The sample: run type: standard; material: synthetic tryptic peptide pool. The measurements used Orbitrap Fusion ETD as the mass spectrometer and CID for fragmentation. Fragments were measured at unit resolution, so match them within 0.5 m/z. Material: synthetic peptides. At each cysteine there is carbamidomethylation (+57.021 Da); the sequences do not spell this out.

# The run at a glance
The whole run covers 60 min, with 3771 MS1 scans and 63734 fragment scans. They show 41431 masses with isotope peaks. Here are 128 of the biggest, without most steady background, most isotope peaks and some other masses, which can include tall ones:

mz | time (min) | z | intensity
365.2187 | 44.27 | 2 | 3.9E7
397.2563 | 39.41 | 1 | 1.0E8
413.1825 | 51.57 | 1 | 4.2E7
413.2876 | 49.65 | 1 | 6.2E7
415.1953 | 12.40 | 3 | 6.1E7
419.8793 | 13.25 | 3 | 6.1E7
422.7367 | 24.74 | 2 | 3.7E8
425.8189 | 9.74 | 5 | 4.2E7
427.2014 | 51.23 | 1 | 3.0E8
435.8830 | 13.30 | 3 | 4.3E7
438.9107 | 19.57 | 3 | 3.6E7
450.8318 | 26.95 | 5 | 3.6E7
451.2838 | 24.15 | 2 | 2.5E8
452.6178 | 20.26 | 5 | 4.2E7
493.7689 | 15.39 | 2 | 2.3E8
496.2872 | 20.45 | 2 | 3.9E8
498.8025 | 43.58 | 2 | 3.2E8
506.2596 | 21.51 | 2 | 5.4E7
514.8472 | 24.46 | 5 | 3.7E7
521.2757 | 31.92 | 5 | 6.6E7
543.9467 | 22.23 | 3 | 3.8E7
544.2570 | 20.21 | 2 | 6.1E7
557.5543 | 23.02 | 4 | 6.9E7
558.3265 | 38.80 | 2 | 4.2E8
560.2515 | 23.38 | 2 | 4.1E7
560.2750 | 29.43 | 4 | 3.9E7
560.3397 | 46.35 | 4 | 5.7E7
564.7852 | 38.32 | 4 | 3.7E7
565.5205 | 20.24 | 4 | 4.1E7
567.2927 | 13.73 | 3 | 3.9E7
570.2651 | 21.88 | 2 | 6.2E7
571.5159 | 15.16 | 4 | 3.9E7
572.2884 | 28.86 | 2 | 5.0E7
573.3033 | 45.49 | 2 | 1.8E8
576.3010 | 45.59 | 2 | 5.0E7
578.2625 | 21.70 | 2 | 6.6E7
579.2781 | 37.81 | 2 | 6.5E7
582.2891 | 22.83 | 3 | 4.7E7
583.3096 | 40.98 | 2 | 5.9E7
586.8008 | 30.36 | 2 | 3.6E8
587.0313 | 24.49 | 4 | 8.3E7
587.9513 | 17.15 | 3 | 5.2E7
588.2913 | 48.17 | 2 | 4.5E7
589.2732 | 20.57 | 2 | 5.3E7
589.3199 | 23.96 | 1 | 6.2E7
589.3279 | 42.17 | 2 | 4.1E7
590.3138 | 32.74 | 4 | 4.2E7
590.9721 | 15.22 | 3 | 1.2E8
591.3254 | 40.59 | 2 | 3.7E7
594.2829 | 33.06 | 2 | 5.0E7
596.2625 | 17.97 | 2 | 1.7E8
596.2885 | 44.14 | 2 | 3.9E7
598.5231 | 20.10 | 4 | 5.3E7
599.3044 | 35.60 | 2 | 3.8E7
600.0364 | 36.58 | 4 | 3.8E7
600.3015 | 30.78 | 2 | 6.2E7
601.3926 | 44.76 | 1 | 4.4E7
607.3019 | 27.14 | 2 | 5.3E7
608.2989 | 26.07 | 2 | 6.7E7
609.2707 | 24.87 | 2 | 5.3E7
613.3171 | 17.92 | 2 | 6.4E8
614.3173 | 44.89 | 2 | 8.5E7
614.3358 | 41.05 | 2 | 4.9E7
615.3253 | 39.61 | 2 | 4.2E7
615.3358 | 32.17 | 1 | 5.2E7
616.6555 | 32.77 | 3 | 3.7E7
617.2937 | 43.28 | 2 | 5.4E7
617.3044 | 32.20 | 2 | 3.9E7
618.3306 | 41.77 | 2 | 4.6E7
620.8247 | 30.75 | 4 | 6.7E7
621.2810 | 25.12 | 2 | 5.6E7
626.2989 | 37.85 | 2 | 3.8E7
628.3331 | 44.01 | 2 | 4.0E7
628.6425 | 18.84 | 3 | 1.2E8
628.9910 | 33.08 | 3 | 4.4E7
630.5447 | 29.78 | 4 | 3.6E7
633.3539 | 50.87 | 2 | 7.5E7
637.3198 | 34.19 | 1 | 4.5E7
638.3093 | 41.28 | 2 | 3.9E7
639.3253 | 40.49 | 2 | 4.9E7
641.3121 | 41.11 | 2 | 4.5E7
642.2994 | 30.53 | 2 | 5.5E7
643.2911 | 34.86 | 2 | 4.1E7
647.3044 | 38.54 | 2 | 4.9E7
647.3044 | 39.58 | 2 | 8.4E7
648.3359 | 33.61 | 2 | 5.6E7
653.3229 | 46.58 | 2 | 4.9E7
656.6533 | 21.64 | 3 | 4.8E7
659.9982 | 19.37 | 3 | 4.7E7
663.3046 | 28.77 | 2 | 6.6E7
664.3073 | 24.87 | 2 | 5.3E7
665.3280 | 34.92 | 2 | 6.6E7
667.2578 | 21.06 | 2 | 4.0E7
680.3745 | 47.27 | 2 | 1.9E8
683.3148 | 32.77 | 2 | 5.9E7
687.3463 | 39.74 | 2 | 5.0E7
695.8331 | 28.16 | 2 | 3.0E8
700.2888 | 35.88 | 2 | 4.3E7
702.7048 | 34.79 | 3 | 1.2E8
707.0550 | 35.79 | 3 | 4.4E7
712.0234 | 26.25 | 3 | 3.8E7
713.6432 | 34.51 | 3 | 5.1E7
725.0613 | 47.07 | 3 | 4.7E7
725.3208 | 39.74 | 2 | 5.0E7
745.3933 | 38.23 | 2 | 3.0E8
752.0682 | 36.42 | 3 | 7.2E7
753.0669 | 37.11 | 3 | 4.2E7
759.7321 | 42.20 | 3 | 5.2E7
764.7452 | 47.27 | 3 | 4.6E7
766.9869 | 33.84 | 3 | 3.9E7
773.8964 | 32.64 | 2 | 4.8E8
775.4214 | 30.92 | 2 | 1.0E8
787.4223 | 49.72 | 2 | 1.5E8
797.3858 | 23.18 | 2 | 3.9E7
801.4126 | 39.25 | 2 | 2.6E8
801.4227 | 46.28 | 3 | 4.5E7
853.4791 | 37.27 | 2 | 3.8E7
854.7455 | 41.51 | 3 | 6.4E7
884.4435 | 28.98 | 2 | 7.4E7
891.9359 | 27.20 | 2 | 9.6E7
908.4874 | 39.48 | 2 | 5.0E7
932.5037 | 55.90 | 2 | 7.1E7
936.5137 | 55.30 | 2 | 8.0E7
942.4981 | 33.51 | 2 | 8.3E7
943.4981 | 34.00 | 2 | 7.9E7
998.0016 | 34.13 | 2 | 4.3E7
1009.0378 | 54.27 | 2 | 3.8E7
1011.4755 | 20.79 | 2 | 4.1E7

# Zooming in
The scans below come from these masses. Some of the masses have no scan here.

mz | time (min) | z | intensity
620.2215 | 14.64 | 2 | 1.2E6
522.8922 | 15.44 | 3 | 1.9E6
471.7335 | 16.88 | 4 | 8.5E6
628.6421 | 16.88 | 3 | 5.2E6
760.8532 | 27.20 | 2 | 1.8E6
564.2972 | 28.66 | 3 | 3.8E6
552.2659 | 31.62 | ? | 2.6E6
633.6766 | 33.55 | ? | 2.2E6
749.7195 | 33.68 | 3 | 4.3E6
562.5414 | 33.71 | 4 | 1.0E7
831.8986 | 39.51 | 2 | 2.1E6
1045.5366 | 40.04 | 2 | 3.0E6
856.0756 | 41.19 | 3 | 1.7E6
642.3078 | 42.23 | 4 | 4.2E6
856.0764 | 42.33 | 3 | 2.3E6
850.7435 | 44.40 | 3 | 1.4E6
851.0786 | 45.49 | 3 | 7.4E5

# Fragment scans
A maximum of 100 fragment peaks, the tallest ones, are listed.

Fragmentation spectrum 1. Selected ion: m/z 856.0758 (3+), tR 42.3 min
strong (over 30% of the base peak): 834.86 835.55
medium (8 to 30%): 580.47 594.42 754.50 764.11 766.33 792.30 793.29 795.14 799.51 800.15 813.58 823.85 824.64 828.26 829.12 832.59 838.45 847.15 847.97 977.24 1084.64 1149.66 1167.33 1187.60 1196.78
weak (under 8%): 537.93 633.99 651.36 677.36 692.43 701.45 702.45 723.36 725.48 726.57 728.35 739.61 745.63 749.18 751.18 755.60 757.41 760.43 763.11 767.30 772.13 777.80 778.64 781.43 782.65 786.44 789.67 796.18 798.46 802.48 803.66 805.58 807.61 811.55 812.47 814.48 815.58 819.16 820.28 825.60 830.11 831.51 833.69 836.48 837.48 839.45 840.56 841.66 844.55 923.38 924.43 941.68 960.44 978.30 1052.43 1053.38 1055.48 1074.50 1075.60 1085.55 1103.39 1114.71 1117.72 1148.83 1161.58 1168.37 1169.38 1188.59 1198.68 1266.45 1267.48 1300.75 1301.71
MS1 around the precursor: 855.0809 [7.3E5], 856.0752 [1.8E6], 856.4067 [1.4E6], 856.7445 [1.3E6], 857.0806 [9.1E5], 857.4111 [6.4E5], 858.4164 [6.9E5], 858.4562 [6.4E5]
Best hit: AVVESQAFKNILVDEMDM(ox)M(ox)HAR 95%
Labelled peaks: 677.36 (y5), 792.30 (y6 +D), 923.38 (y7 +M), 1052.43 (y8 +E), 1167.33 (y9 +D), 1266.45 (y10 +V), 977.24 (y16^2), 1084.64 (y18^2 +SQ), 766.33 (y19^3 +E), 799.51 (y20^3 +V), 960.44 (b9), 1074.50 (b10 +N), 1187.60 (b11 +I), 594.42 (b11^2), 1300.75 (b12 +L), 1196.78 (b21^2), 813.58 (b15-H2O^2), 832.59 (b8 or y21^3), 793.29 (y6 isotope), 1168.37 (y9 isotope), 1188.59 (b11 isotope), 1267.48 (y10 isotope), 1301.71 (b12 isotope)

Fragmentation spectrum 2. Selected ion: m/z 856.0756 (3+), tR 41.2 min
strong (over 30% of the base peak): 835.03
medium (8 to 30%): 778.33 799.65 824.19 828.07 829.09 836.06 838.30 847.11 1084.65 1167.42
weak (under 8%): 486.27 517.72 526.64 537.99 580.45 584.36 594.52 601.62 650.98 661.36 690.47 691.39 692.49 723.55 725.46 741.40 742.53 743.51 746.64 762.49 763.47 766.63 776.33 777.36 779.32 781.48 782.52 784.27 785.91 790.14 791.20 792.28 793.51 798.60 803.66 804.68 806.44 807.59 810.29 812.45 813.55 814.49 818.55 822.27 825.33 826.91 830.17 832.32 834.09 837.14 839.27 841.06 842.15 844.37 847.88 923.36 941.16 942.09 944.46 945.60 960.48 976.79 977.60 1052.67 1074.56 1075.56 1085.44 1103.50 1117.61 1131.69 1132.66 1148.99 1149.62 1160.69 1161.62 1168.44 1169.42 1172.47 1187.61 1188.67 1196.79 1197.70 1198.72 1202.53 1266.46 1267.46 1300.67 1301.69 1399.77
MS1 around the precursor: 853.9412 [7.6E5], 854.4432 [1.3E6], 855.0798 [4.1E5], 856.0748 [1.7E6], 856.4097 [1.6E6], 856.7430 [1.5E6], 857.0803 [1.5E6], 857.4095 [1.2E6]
Best hit: AVVESQAFKNILVDEM(ox)DMM(ox)HAR 45% or AVVESQAFKNILVDEM(ox)DM(ox)MHAR 40% or AVVESQAFKNILVDEMDM(ox)M(ox)HAR 15%
Labelled peaks, assuming the first: 661.36 (y5), 776.33 (y6 +D), 923.36 (y7 +M(ox)), 1167.42 (y9 +DE), 1266.46 (y10 +V), 1084.65 (y18^2), 799.65 (y20^3 +VE), 486.27 (b5), 832.32 (b8 +QAF), 960.48 (b9 +K), 1074.56 (b10 +N), 1300.67 (b12 +IL), 1399.77 (b13 +V), 777.36 (y6 isotope), 1075.56 (b10 isotope), 1168.44 (y9 isotope), 1267.46 (y10 isotope), 1301.69 (b12 isotope)

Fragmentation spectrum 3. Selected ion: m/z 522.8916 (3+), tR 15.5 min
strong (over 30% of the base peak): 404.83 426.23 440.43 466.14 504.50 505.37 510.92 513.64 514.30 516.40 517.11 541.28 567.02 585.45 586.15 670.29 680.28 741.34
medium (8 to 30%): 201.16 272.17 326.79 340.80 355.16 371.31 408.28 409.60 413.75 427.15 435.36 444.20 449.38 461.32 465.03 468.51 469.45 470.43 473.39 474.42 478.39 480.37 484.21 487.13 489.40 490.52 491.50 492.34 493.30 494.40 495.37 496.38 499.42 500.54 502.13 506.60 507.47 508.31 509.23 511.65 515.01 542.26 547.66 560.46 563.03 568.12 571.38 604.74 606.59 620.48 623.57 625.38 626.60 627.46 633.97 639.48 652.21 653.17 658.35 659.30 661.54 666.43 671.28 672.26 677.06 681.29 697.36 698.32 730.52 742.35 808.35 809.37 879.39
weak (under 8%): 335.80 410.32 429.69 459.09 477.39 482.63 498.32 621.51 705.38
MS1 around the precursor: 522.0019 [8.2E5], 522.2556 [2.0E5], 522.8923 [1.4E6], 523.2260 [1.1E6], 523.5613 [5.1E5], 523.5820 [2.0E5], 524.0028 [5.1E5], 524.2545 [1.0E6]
Best hit: ECSHALQAEDAHQA 99%
Labelled peaks: 355.16 (y3 +HQA), 426.23 (y4 +A), 541.28 (y5 +D), 670.29 (y6 +E), 335.80 (y6^2), 741.34 (y7 +A), 371.31 (y7^2), 435.36 (y8^2 +Q), 639.48 (y12^2), 413.75 (b7^2), 449.38 (b8^2 +A), 513.64 (b9^2 +E), 571.38 (b10^2 +D), 201.16 (y2-NH3), 408.28 (y4-H2O), 680.28 (b6-H2O), 517.11 (precursor-H2O^3), 427.15 (y4 isotope), 542.26 (y5 isotope), 671.28 (y6 isotope), 681.29 (b6-H2O isotope), 742.35 (y7 isotope)

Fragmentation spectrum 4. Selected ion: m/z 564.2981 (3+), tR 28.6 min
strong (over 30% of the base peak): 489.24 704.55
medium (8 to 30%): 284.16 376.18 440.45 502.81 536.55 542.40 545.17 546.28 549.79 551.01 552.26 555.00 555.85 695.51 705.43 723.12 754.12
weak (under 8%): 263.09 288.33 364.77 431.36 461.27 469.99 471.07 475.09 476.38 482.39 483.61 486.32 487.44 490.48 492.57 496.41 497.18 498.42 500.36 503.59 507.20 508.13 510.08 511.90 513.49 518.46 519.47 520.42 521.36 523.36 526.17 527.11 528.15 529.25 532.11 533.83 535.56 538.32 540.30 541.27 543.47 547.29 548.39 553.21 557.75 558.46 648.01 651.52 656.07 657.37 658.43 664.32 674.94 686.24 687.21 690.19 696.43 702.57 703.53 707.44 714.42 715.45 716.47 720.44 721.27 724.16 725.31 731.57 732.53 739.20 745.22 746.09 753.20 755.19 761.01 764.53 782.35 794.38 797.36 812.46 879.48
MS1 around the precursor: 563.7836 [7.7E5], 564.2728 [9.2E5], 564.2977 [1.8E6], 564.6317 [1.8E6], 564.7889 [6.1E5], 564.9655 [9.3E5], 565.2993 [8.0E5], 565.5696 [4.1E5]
Best hit: SPVPGLSSSPSGSPLHGK 98%
Labelled peaks: 782.35 (y8), 440.45 (y9^2 +P), 704.55 (y15^2), 754.12 (y16^2 +V), 502.81 (y16^3), 284.16 (b3 +SPV), 725.31 (b8), 695.51 (y15-H2O^2 or y7)

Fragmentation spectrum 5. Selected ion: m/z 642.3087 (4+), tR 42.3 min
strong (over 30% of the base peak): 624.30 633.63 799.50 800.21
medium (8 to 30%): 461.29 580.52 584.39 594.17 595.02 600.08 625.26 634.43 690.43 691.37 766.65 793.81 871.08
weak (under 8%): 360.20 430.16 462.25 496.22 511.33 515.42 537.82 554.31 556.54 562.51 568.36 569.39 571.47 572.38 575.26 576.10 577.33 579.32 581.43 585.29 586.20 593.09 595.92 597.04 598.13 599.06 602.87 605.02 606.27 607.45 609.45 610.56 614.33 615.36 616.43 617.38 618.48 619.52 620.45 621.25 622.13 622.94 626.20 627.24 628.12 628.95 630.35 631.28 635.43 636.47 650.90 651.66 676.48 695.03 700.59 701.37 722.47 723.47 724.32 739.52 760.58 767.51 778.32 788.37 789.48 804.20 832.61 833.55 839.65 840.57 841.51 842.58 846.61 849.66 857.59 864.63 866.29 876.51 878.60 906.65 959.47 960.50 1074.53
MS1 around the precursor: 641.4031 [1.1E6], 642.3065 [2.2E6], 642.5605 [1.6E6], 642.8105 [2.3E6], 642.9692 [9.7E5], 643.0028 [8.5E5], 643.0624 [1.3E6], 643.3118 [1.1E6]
Best hit: AVVESQAFKNILVDEM(ox)DM(ox)MHAR 50% or AVVESQAFKNILVDEM(ox)DMM(ox)HAR 25% or AVVESQAFKNILVDEMDM(ox)M(ox)HAR 25%
Labelled peaks, assuming the first: 584.39 (y9^2), 633.63 (y10^2 +V), 690.43 (y11^2 +L), 766.65 (y19^3), 799.50 (y20^3 +V), 614.33 (b6), 1074.53 (b10), 594.17 (b11^2 +I)

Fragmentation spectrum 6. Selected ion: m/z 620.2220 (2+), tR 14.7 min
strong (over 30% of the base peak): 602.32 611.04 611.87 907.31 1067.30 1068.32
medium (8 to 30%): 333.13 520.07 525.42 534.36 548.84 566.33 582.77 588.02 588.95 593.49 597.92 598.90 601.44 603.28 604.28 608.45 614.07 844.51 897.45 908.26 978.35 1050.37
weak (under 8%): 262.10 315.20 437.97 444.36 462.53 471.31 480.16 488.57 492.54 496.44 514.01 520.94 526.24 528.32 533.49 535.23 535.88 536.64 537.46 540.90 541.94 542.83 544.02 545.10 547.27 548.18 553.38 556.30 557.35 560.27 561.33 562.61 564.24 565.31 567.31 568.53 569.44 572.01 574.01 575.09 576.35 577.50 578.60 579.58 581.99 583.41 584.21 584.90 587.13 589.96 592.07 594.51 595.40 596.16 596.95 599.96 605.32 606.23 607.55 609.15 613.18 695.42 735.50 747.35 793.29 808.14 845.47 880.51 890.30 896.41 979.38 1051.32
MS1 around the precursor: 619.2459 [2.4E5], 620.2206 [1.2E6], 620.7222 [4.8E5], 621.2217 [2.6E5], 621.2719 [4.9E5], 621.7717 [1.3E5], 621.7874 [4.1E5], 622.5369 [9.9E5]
Best hit: TCACHYNCPG 99%
Labelled peaks: 747.35 (y6), 907.31 (y7 +C), 978.35 (y8 +A), 262.10 (b2 +TC), 793.29 (b6), 1067.30 (b8 +NC), 534.36 (b8^2), 582.77 (b9^2 +P), 1050.37 (b8-NH3), 333.13 (y3 or b3), 611.04 (precursor-H2O^2), 908.26 (y7 isotope), 979.38 (y8 isotope), 1051.32 (b8-NH3 isotope), 1068.32 (b8 isotope)

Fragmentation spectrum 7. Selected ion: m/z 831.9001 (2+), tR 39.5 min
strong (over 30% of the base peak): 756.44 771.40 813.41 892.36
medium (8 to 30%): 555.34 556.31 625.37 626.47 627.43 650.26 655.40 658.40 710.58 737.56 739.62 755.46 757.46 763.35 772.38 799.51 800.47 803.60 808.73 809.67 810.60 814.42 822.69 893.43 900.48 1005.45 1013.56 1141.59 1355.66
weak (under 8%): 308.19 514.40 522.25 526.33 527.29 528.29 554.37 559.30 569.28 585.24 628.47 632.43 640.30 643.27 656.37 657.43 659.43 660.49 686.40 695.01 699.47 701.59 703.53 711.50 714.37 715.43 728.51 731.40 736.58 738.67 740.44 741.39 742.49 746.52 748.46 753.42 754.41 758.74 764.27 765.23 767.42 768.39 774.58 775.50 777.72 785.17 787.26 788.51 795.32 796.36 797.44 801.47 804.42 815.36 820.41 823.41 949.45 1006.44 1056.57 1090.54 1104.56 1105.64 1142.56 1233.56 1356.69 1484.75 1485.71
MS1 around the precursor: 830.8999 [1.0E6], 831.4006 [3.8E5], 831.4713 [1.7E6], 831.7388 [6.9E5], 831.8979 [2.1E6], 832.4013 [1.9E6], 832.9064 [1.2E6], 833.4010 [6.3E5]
Best hit: DSKVEVIELQDVEC 99%
Labelled peaks: 308.19 (y2 +EC), 522.25 (y4 +DV), 650.26 (y5 +Q), 763.35 (y6 +L), 892.36 (y7 +E), 1005.45 (y8 +I), 1104.56 (y9 +V), 1233.56 (y10 +E), 559.30 (b5), 658.40 (b6 +V), 771.40 (b7 +I), 900.48 (b8 +E), 1013.56 (b9 +L), 1141.59 (b10 +Q), 1355.66 (b12 +DV), 1484.75 (b13 +E), 640.30 (b6-H2O), 753.42 (b7-H2O), 754.41 (b7-NH3), 659.43 (b6 isotope), 764.27 (y6 isotope), 772.38 (b7 isotope), 893.43 (y7 isotope), 1006.44 (y8 isotope), 1105.64 (y9 isotope), 1142.56 (b10 isotope), 1356.69 (b12 isotope), 1485.71 (b13 isotope)

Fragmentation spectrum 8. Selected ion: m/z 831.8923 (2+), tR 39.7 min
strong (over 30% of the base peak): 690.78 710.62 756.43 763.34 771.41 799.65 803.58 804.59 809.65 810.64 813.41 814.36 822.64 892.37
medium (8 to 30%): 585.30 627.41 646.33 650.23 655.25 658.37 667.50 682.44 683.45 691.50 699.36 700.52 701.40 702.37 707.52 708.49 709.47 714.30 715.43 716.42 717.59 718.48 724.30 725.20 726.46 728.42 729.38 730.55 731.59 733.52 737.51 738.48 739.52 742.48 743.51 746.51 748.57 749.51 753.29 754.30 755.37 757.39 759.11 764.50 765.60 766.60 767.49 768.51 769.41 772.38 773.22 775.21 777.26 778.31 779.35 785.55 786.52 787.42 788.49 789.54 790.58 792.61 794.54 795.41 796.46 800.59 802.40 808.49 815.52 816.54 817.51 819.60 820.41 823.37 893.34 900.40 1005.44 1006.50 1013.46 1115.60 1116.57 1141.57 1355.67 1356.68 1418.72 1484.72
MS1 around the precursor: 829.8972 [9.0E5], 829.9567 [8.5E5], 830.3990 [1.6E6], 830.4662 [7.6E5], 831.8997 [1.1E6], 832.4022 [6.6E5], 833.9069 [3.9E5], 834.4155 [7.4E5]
The same precursor as scan 7 and at about the same time. Recurring here: that scan's b9, b10, b12, b13, y5, y6, y7 and y8.
Best hit: DSKVEVIELQDVEC 90%
Labelled peaks: 650.23 (y5), 763.34 (y6 +L), 892.37 (y7 +E), 1005.44 (y8 +I), 658.37 (b6), 771.41 (b7 +I), 900.40 (b8 +E), 1013.46 (b9 +L), 1141.57 (b10 +Q), 1355.67 (b12 +DV), 1484.72 (b13 +E), 822.64 (precursor-H2O^2), 764.50 (y6 isotope), 772.38 (b7 isotope), 893.34 (y7 isotope), 1006.50 (y8 isotope), 1356.68 (b12 isotope)

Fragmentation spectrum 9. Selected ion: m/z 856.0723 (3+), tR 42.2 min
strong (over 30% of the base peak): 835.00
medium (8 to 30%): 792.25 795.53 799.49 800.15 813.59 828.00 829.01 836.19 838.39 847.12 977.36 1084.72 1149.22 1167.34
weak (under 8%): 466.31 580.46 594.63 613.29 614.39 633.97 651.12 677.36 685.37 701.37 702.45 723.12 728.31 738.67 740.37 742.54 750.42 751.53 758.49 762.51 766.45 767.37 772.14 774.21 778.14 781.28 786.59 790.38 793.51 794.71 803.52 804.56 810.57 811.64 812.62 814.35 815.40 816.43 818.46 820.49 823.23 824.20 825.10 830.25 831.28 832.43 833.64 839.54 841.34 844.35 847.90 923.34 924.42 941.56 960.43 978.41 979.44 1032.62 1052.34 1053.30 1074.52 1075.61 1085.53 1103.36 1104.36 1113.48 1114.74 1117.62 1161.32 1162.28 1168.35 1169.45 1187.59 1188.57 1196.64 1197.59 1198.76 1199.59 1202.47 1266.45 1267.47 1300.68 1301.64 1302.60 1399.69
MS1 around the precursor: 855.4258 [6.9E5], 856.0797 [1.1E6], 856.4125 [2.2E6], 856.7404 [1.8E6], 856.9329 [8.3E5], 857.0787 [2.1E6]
Same precursor as scan 1 and at about the same time. Shared peaks include scan 1's y6, y7, y8, y9, y10, y16^2, y18^2 and y20^3.
Best hit: AVVESQAFKNILVDEMDM(ox)M(ox)HAR 90%
Labelled peaks: 677.36 (y5), 792.25 (y6 +D), 923.34 (y7 +M), 1052.34 (y8 +E), 1167.34 (y9 +D), 1266.45 (y10 +V), 977.36 (y16^2), 1084.72 (y18^2 +SQ), 1149.22 (y19^2 +E), 799.49 (y20^3 +V), 614.39 (b6), 685.37 (b7 +A), 960.43 (b9 +FK), 1074.52 (b10 +N), 1300.68 (b12 +IL), 1399.69 (b13 +V), 813.59 (b15-H2O^2), 1075.61 (b10 isotope), 1168.35 (y9 isotope), 1267.47 (y10 isotope)

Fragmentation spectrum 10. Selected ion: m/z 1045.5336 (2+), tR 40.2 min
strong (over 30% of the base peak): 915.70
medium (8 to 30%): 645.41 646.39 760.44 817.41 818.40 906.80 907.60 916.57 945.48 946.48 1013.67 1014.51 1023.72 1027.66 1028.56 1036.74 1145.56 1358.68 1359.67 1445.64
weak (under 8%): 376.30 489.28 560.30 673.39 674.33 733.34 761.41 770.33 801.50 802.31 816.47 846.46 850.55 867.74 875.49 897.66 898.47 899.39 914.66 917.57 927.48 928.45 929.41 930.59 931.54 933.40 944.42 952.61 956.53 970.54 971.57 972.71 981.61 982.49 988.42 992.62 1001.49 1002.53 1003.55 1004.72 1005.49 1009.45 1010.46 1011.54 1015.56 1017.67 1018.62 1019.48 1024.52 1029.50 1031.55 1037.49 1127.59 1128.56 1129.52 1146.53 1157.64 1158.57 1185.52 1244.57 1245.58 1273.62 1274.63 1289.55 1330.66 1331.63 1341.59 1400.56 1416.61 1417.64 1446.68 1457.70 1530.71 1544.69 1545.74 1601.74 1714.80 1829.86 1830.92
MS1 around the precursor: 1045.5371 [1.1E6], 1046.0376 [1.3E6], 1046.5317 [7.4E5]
Best hit: M(ox)LPSTSVNSLVQGN(deam)GVLNSR 98%
Labelled peaks: 376.30 (y3 +NSR), 489.28 (y4 +L), 645.41 (y6 +GV), 760.44 (y7 +N(deam)), 817.41 (y8 +G), 945.48 (y9 +Q), 1157.64 (y11 +LV), 1244.57 (y12 +S), 1358.68 (y13 +N), 1457.70 (y14 +V), 1829.86 (y18), 915.70 (y18^2), 846.46 (b8), 933.40 (b9 +S), 1145.56 (b11 +LV), 1273.62 (b12 +Q), 1330.66 (b13 +G), 1445.64 (b14 +N(deam)), 1601.74 (b16 +GV), 927.48 (y9-H2O), 928.45 (y9-NH3), 1127.59 (b11-H2O), 1128.56 (b11-NH3), 1417.64 (a14), 1036.74 (precursor-H2O^2), 646.39 (y6 isotope), 761.41 (y7 isotope), 929.41 (y9-NH3 isotope), 946.48 (y9 isotope), 1129.52 (b11-NH3 isotope), 1146.53 (b11 isotope), 1158.57 (y11 isotope), 1245.58 (y12 isotope), 1274.63 (b12 isotope), 1331.63 (b13 isotope), 1359.67 (y13 isotope), 1446.68 (b14 isotope), 1830.92 (y18 isotope)

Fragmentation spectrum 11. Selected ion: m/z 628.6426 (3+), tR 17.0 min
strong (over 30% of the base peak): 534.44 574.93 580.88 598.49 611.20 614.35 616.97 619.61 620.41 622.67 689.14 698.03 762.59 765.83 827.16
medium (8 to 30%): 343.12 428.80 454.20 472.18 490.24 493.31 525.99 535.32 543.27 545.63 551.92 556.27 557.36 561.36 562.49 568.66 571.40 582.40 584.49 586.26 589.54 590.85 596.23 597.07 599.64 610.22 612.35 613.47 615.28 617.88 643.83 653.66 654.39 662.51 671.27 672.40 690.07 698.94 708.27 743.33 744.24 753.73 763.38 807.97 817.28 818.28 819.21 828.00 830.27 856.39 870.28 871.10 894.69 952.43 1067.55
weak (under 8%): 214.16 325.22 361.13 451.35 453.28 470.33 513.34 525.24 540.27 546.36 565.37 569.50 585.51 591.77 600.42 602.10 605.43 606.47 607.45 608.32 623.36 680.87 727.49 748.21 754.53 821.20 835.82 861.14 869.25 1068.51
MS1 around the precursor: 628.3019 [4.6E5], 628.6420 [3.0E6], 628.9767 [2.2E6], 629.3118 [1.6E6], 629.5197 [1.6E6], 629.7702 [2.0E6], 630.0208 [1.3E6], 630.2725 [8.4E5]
Best hit: SGSEEAQKPNLEGSVSHK 99%
Labelled peaks: 470.33 (y4), 557.36 (y5 +S), 614.35 (y6 +G), 743.33 (y7 +E), 856.39 (y8 +L), 1067.55 (y10 +PN), 534.44 (y10^2), 598.49 (y11^2 +K), 662.51 (y12^2 +Q), 698.03 (y13^2 +A), 762.59 (y14^2 +E), 827.16 (y15^2 +E), 870.28 (y16^2 +S), 580.88 (y16^3), 361.13 (b4), 490.24 (b5 +E), 561.36 (b6 +A), 689.14 (b7 +Q), 817.28 (b8 +K), 571.40 (b11^2 +PNL), 453.28 (y4-NH3), 540.27 (y5-NH3), 343.12 (b4-H2O), 472.18 (b5-H2O), 543.27 (b6-H2O), 671.27 (b7-H2O), 622.67 (precursor-H2O^3), 615.28 (y6 isotope), 690.07 (b7 isotope), 744.24 (y7 isotope), 1068.51 (y10 isotope)

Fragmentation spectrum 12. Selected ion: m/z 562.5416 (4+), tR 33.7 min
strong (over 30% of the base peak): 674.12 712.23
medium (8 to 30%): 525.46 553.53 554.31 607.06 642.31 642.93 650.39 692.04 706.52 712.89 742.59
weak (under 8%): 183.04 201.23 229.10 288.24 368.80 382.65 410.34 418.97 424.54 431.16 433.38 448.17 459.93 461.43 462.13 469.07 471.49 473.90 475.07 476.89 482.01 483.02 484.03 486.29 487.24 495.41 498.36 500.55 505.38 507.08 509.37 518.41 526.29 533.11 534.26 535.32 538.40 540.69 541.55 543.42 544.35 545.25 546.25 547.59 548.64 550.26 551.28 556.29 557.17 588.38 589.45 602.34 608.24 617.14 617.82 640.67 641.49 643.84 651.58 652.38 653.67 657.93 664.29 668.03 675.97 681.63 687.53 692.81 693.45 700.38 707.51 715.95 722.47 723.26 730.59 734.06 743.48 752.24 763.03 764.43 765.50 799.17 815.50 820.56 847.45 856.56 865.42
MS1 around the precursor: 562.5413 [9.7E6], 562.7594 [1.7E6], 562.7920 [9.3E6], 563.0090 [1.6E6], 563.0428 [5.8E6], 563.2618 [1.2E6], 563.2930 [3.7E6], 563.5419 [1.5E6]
Best hit: LDAVHDITVAYPHNIPQSEK 99%
Labelled peaks: 588.38 (y5), 815.50 (y7 +NI), 525.46 (y9^2 +PH), 607.06 (y10^2 +Y), 642.31 (y11^2 +A), 692.04 (y12^2 +V), 742.59 (y13^2 +T), 650.39 (y17^3), 674.12 (y18^3 +A), 712.23 (y19^3 +D), 229.10 (b2 +LD), 764.43 (b7), 865.42 (b8 +T), 765.50 (b7 isotope)

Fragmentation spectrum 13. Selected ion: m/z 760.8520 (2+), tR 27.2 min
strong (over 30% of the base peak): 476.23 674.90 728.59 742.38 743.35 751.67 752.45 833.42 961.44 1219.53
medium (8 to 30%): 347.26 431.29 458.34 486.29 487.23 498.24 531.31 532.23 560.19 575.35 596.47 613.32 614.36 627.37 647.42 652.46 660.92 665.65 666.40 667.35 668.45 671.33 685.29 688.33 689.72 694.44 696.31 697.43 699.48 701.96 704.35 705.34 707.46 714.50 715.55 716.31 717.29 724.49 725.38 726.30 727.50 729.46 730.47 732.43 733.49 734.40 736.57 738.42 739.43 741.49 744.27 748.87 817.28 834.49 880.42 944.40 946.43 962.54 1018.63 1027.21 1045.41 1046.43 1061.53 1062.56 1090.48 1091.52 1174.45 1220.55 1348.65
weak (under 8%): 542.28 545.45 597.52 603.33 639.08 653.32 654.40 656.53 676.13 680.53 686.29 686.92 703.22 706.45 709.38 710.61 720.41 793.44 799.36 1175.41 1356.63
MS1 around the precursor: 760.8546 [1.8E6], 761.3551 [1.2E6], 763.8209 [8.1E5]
Best hit: TAEEEQEEVESLK 99%
Labelled peaks: 347.26 (y3 +SLK), 476.23 (y4 +E), 575.35 (y5 +V), 704.35 (y6 +E), 833.42 (y7 +E), 961.44 (y8 +Q), 1090.48 (y9 +E), 1219.53 (y10 +E), 1348.65 (y11 +E), 674.90 (y11^2), 431.29 (b4), 560.19 (b5 +E), 688.33 (b6 +Q), 817.28 (b7 +E), 946.43 (b8 +E), 1045.41 (b9 +V), 1174.45 (b10 +E), 944.40 (y8-NH3), 542.28 (b5-H2O), 799.36 (b7-H2O), 1356.63 (b12-H2O), 532.23 (a5), 751.67 (precursor-H2O^2), 705.34 (y6 isotope), 834.49 (y7 isotope), 962.54 (y8 isotope), 1046.43 (b9 isotope), 1091.52 (y9 isotope), 1175.41 (b10 isotope), 1220.55 (y10 isotope)

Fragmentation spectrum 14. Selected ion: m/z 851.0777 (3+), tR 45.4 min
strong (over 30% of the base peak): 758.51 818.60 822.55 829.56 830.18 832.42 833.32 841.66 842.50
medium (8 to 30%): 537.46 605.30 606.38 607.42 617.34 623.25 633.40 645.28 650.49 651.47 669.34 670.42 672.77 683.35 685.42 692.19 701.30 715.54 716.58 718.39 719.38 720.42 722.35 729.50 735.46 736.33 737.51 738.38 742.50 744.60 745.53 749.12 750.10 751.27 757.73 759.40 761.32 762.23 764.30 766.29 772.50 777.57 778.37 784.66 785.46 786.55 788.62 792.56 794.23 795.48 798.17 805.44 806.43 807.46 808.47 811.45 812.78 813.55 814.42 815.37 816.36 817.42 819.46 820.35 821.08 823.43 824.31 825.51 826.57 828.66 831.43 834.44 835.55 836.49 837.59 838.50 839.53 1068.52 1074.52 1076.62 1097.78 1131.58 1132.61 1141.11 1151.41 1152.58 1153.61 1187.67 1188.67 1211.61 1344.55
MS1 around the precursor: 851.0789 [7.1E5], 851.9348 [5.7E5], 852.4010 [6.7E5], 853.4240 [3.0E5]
Best hit: AVVESQAFKNILVDEM(ox)DMMHAR as its M+1 isotope 70% or AVVESQAFKNILVDEMDM(ox)MHAR as its M+1 isotope 15% or AVVESQAFKNILVDEMDMM(ox)HAR as its M+1 isotope 10%
Labelled peaks, assuming the first: 645.28 (y5), 1151.41 (y9), 1076.62 (y18^2), 1141.11 (y19^2 +E), 685.42 (b7), 832.42 (b8 +F), 1074.52 (b10 +KN), 1187.67 (b11 +I), 822.55 (b15^2), 1152.58 (y9 isotope)

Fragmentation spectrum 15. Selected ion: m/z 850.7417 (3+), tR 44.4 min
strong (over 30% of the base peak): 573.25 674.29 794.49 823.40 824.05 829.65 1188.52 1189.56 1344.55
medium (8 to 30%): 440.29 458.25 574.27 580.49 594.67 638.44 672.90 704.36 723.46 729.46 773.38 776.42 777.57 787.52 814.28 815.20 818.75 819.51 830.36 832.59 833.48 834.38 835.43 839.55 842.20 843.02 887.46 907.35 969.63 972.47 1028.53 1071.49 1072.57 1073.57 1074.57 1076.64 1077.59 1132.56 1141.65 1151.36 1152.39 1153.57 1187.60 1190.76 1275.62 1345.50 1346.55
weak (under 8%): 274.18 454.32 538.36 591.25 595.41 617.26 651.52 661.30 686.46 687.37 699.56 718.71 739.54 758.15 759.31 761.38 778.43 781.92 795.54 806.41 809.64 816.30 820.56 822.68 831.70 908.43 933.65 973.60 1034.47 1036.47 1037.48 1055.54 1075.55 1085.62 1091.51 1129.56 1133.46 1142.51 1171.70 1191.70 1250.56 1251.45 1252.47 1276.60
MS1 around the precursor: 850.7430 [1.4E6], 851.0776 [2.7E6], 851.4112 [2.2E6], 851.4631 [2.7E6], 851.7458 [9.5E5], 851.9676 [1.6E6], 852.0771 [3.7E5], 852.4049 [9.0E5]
Relative to scan 9, the neutral mass is about 15.99 Da lighter. Shifted by that mass: scan 9's y5 to 661.30, y6 to 776.42, y7 to 907.35, y8 to 1036.47, y9 to 1151.36.
Best hit: AVVESQAFKNILVDEMDMM(ox)HAR 55% or AVVESQAFKNILVDEMDM(ox)MHAR 40%
Labelled peaks, assuming the first: 661.30 (y5), 776.42 (y6 +D), 907.35 (y7 +M), 454.32 (y7^2), 1036.47 (y8 +E), 1151.36 (y9 +D), 1250.56 (y10 +V), 933.65 (y15^2), 1076.64 (y18^2 +SQA), 794.49 (y20^3 +VE), 832.59 (b8), 1187.60 (b11 +KNI), 594.67 (b11^2), 822.68 (b15^2), 1188.52 (b21^2), 458.25 (a5), 777.57 (y6 isotope), 1037.48 (y8 isotope), 1152.39 (y9 isotope), 1251.45 (y10 isotope)

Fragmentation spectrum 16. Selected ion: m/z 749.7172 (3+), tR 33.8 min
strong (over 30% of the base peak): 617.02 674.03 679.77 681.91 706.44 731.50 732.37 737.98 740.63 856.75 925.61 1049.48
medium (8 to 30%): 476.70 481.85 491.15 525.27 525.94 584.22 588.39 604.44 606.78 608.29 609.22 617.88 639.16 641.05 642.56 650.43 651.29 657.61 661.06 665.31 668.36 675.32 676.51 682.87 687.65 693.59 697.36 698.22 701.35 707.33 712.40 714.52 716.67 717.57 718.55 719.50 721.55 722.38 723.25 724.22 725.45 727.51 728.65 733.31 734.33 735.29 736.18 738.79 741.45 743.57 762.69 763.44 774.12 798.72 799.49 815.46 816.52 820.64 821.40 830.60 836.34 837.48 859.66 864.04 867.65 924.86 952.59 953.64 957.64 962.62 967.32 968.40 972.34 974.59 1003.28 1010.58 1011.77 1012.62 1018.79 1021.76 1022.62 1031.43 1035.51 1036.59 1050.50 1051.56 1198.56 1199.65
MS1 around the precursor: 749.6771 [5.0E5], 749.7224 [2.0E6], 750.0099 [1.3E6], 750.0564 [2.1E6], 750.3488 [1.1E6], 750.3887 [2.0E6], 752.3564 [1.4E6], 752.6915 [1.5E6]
Same neutral mass as scan 12, in a different charge state and at about the same time. The peaks in common include that scan's y5, y7, y10^2, y11^2 and y18^3.
Best hit: LDAVHDITVAYPHNIPQSEK 99%
Labelled peaks: 491.15 (y4), 588.39 (y5 +P), 701.35 (y6 +I), 815.46 (y7 +N), 952.59 (y8 +H), 1049.48 (y9 +P), 606.78 (y10^2 +Y), 642.56 (y11^2 +A), 856.75 (y15^2), 617.02 (y16^3 +H), 974.59 (y17^2 +V), 674.03 (y18^3 +A), 1035.51 (b10), 1198.56 (b11 +Y), 774.12 (b14^2 +PHN), 830.60 (b15^2 +I), 1036.59 (b10 isotope), 1050.50 (y9 isotope), 1199.65 (b11 isotope)

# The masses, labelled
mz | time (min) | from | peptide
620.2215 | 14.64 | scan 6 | TCACHYNCPG
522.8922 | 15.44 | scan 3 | ECSHALQAEDAHQA
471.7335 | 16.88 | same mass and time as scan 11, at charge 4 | SGSEEAQKPNLEGSVSHK
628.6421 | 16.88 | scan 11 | SGSEEAQKPNLEGSVSHK
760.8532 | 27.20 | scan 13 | TAEEEQEEVESLK
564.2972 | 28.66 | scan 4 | SPVPGLSSSPSGSPLHGK
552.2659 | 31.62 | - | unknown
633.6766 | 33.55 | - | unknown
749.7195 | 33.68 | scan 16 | LDAVHDITVAYPHNIPQSEK
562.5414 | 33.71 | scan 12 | LDAVHDITVAYPHNIPQSEK
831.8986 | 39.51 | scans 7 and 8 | DSKVEVIELQDVEC
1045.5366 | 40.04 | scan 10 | M(ox)LPSTSVNSLVQGN(deam)GVLNSR
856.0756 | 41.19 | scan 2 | AVVESQAFKNILVDEM(ox)DMM(ox)HAR (site uncertain)
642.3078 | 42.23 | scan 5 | AVVESQAFKNILVDEM(ox)DM(ox)MHAR (site uncertain)
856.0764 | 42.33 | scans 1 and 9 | AVVESQAFKNILVDEMDM(ox)M(ox)HAR
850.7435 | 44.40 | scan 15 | AVVESQAFKNILVDEMDMM(ox)HAR (site uncertain)
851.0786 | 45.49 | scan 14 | AVVESQAFKNILVDEM(ox)DMMHAR as its M+1 isotope (site uncertain)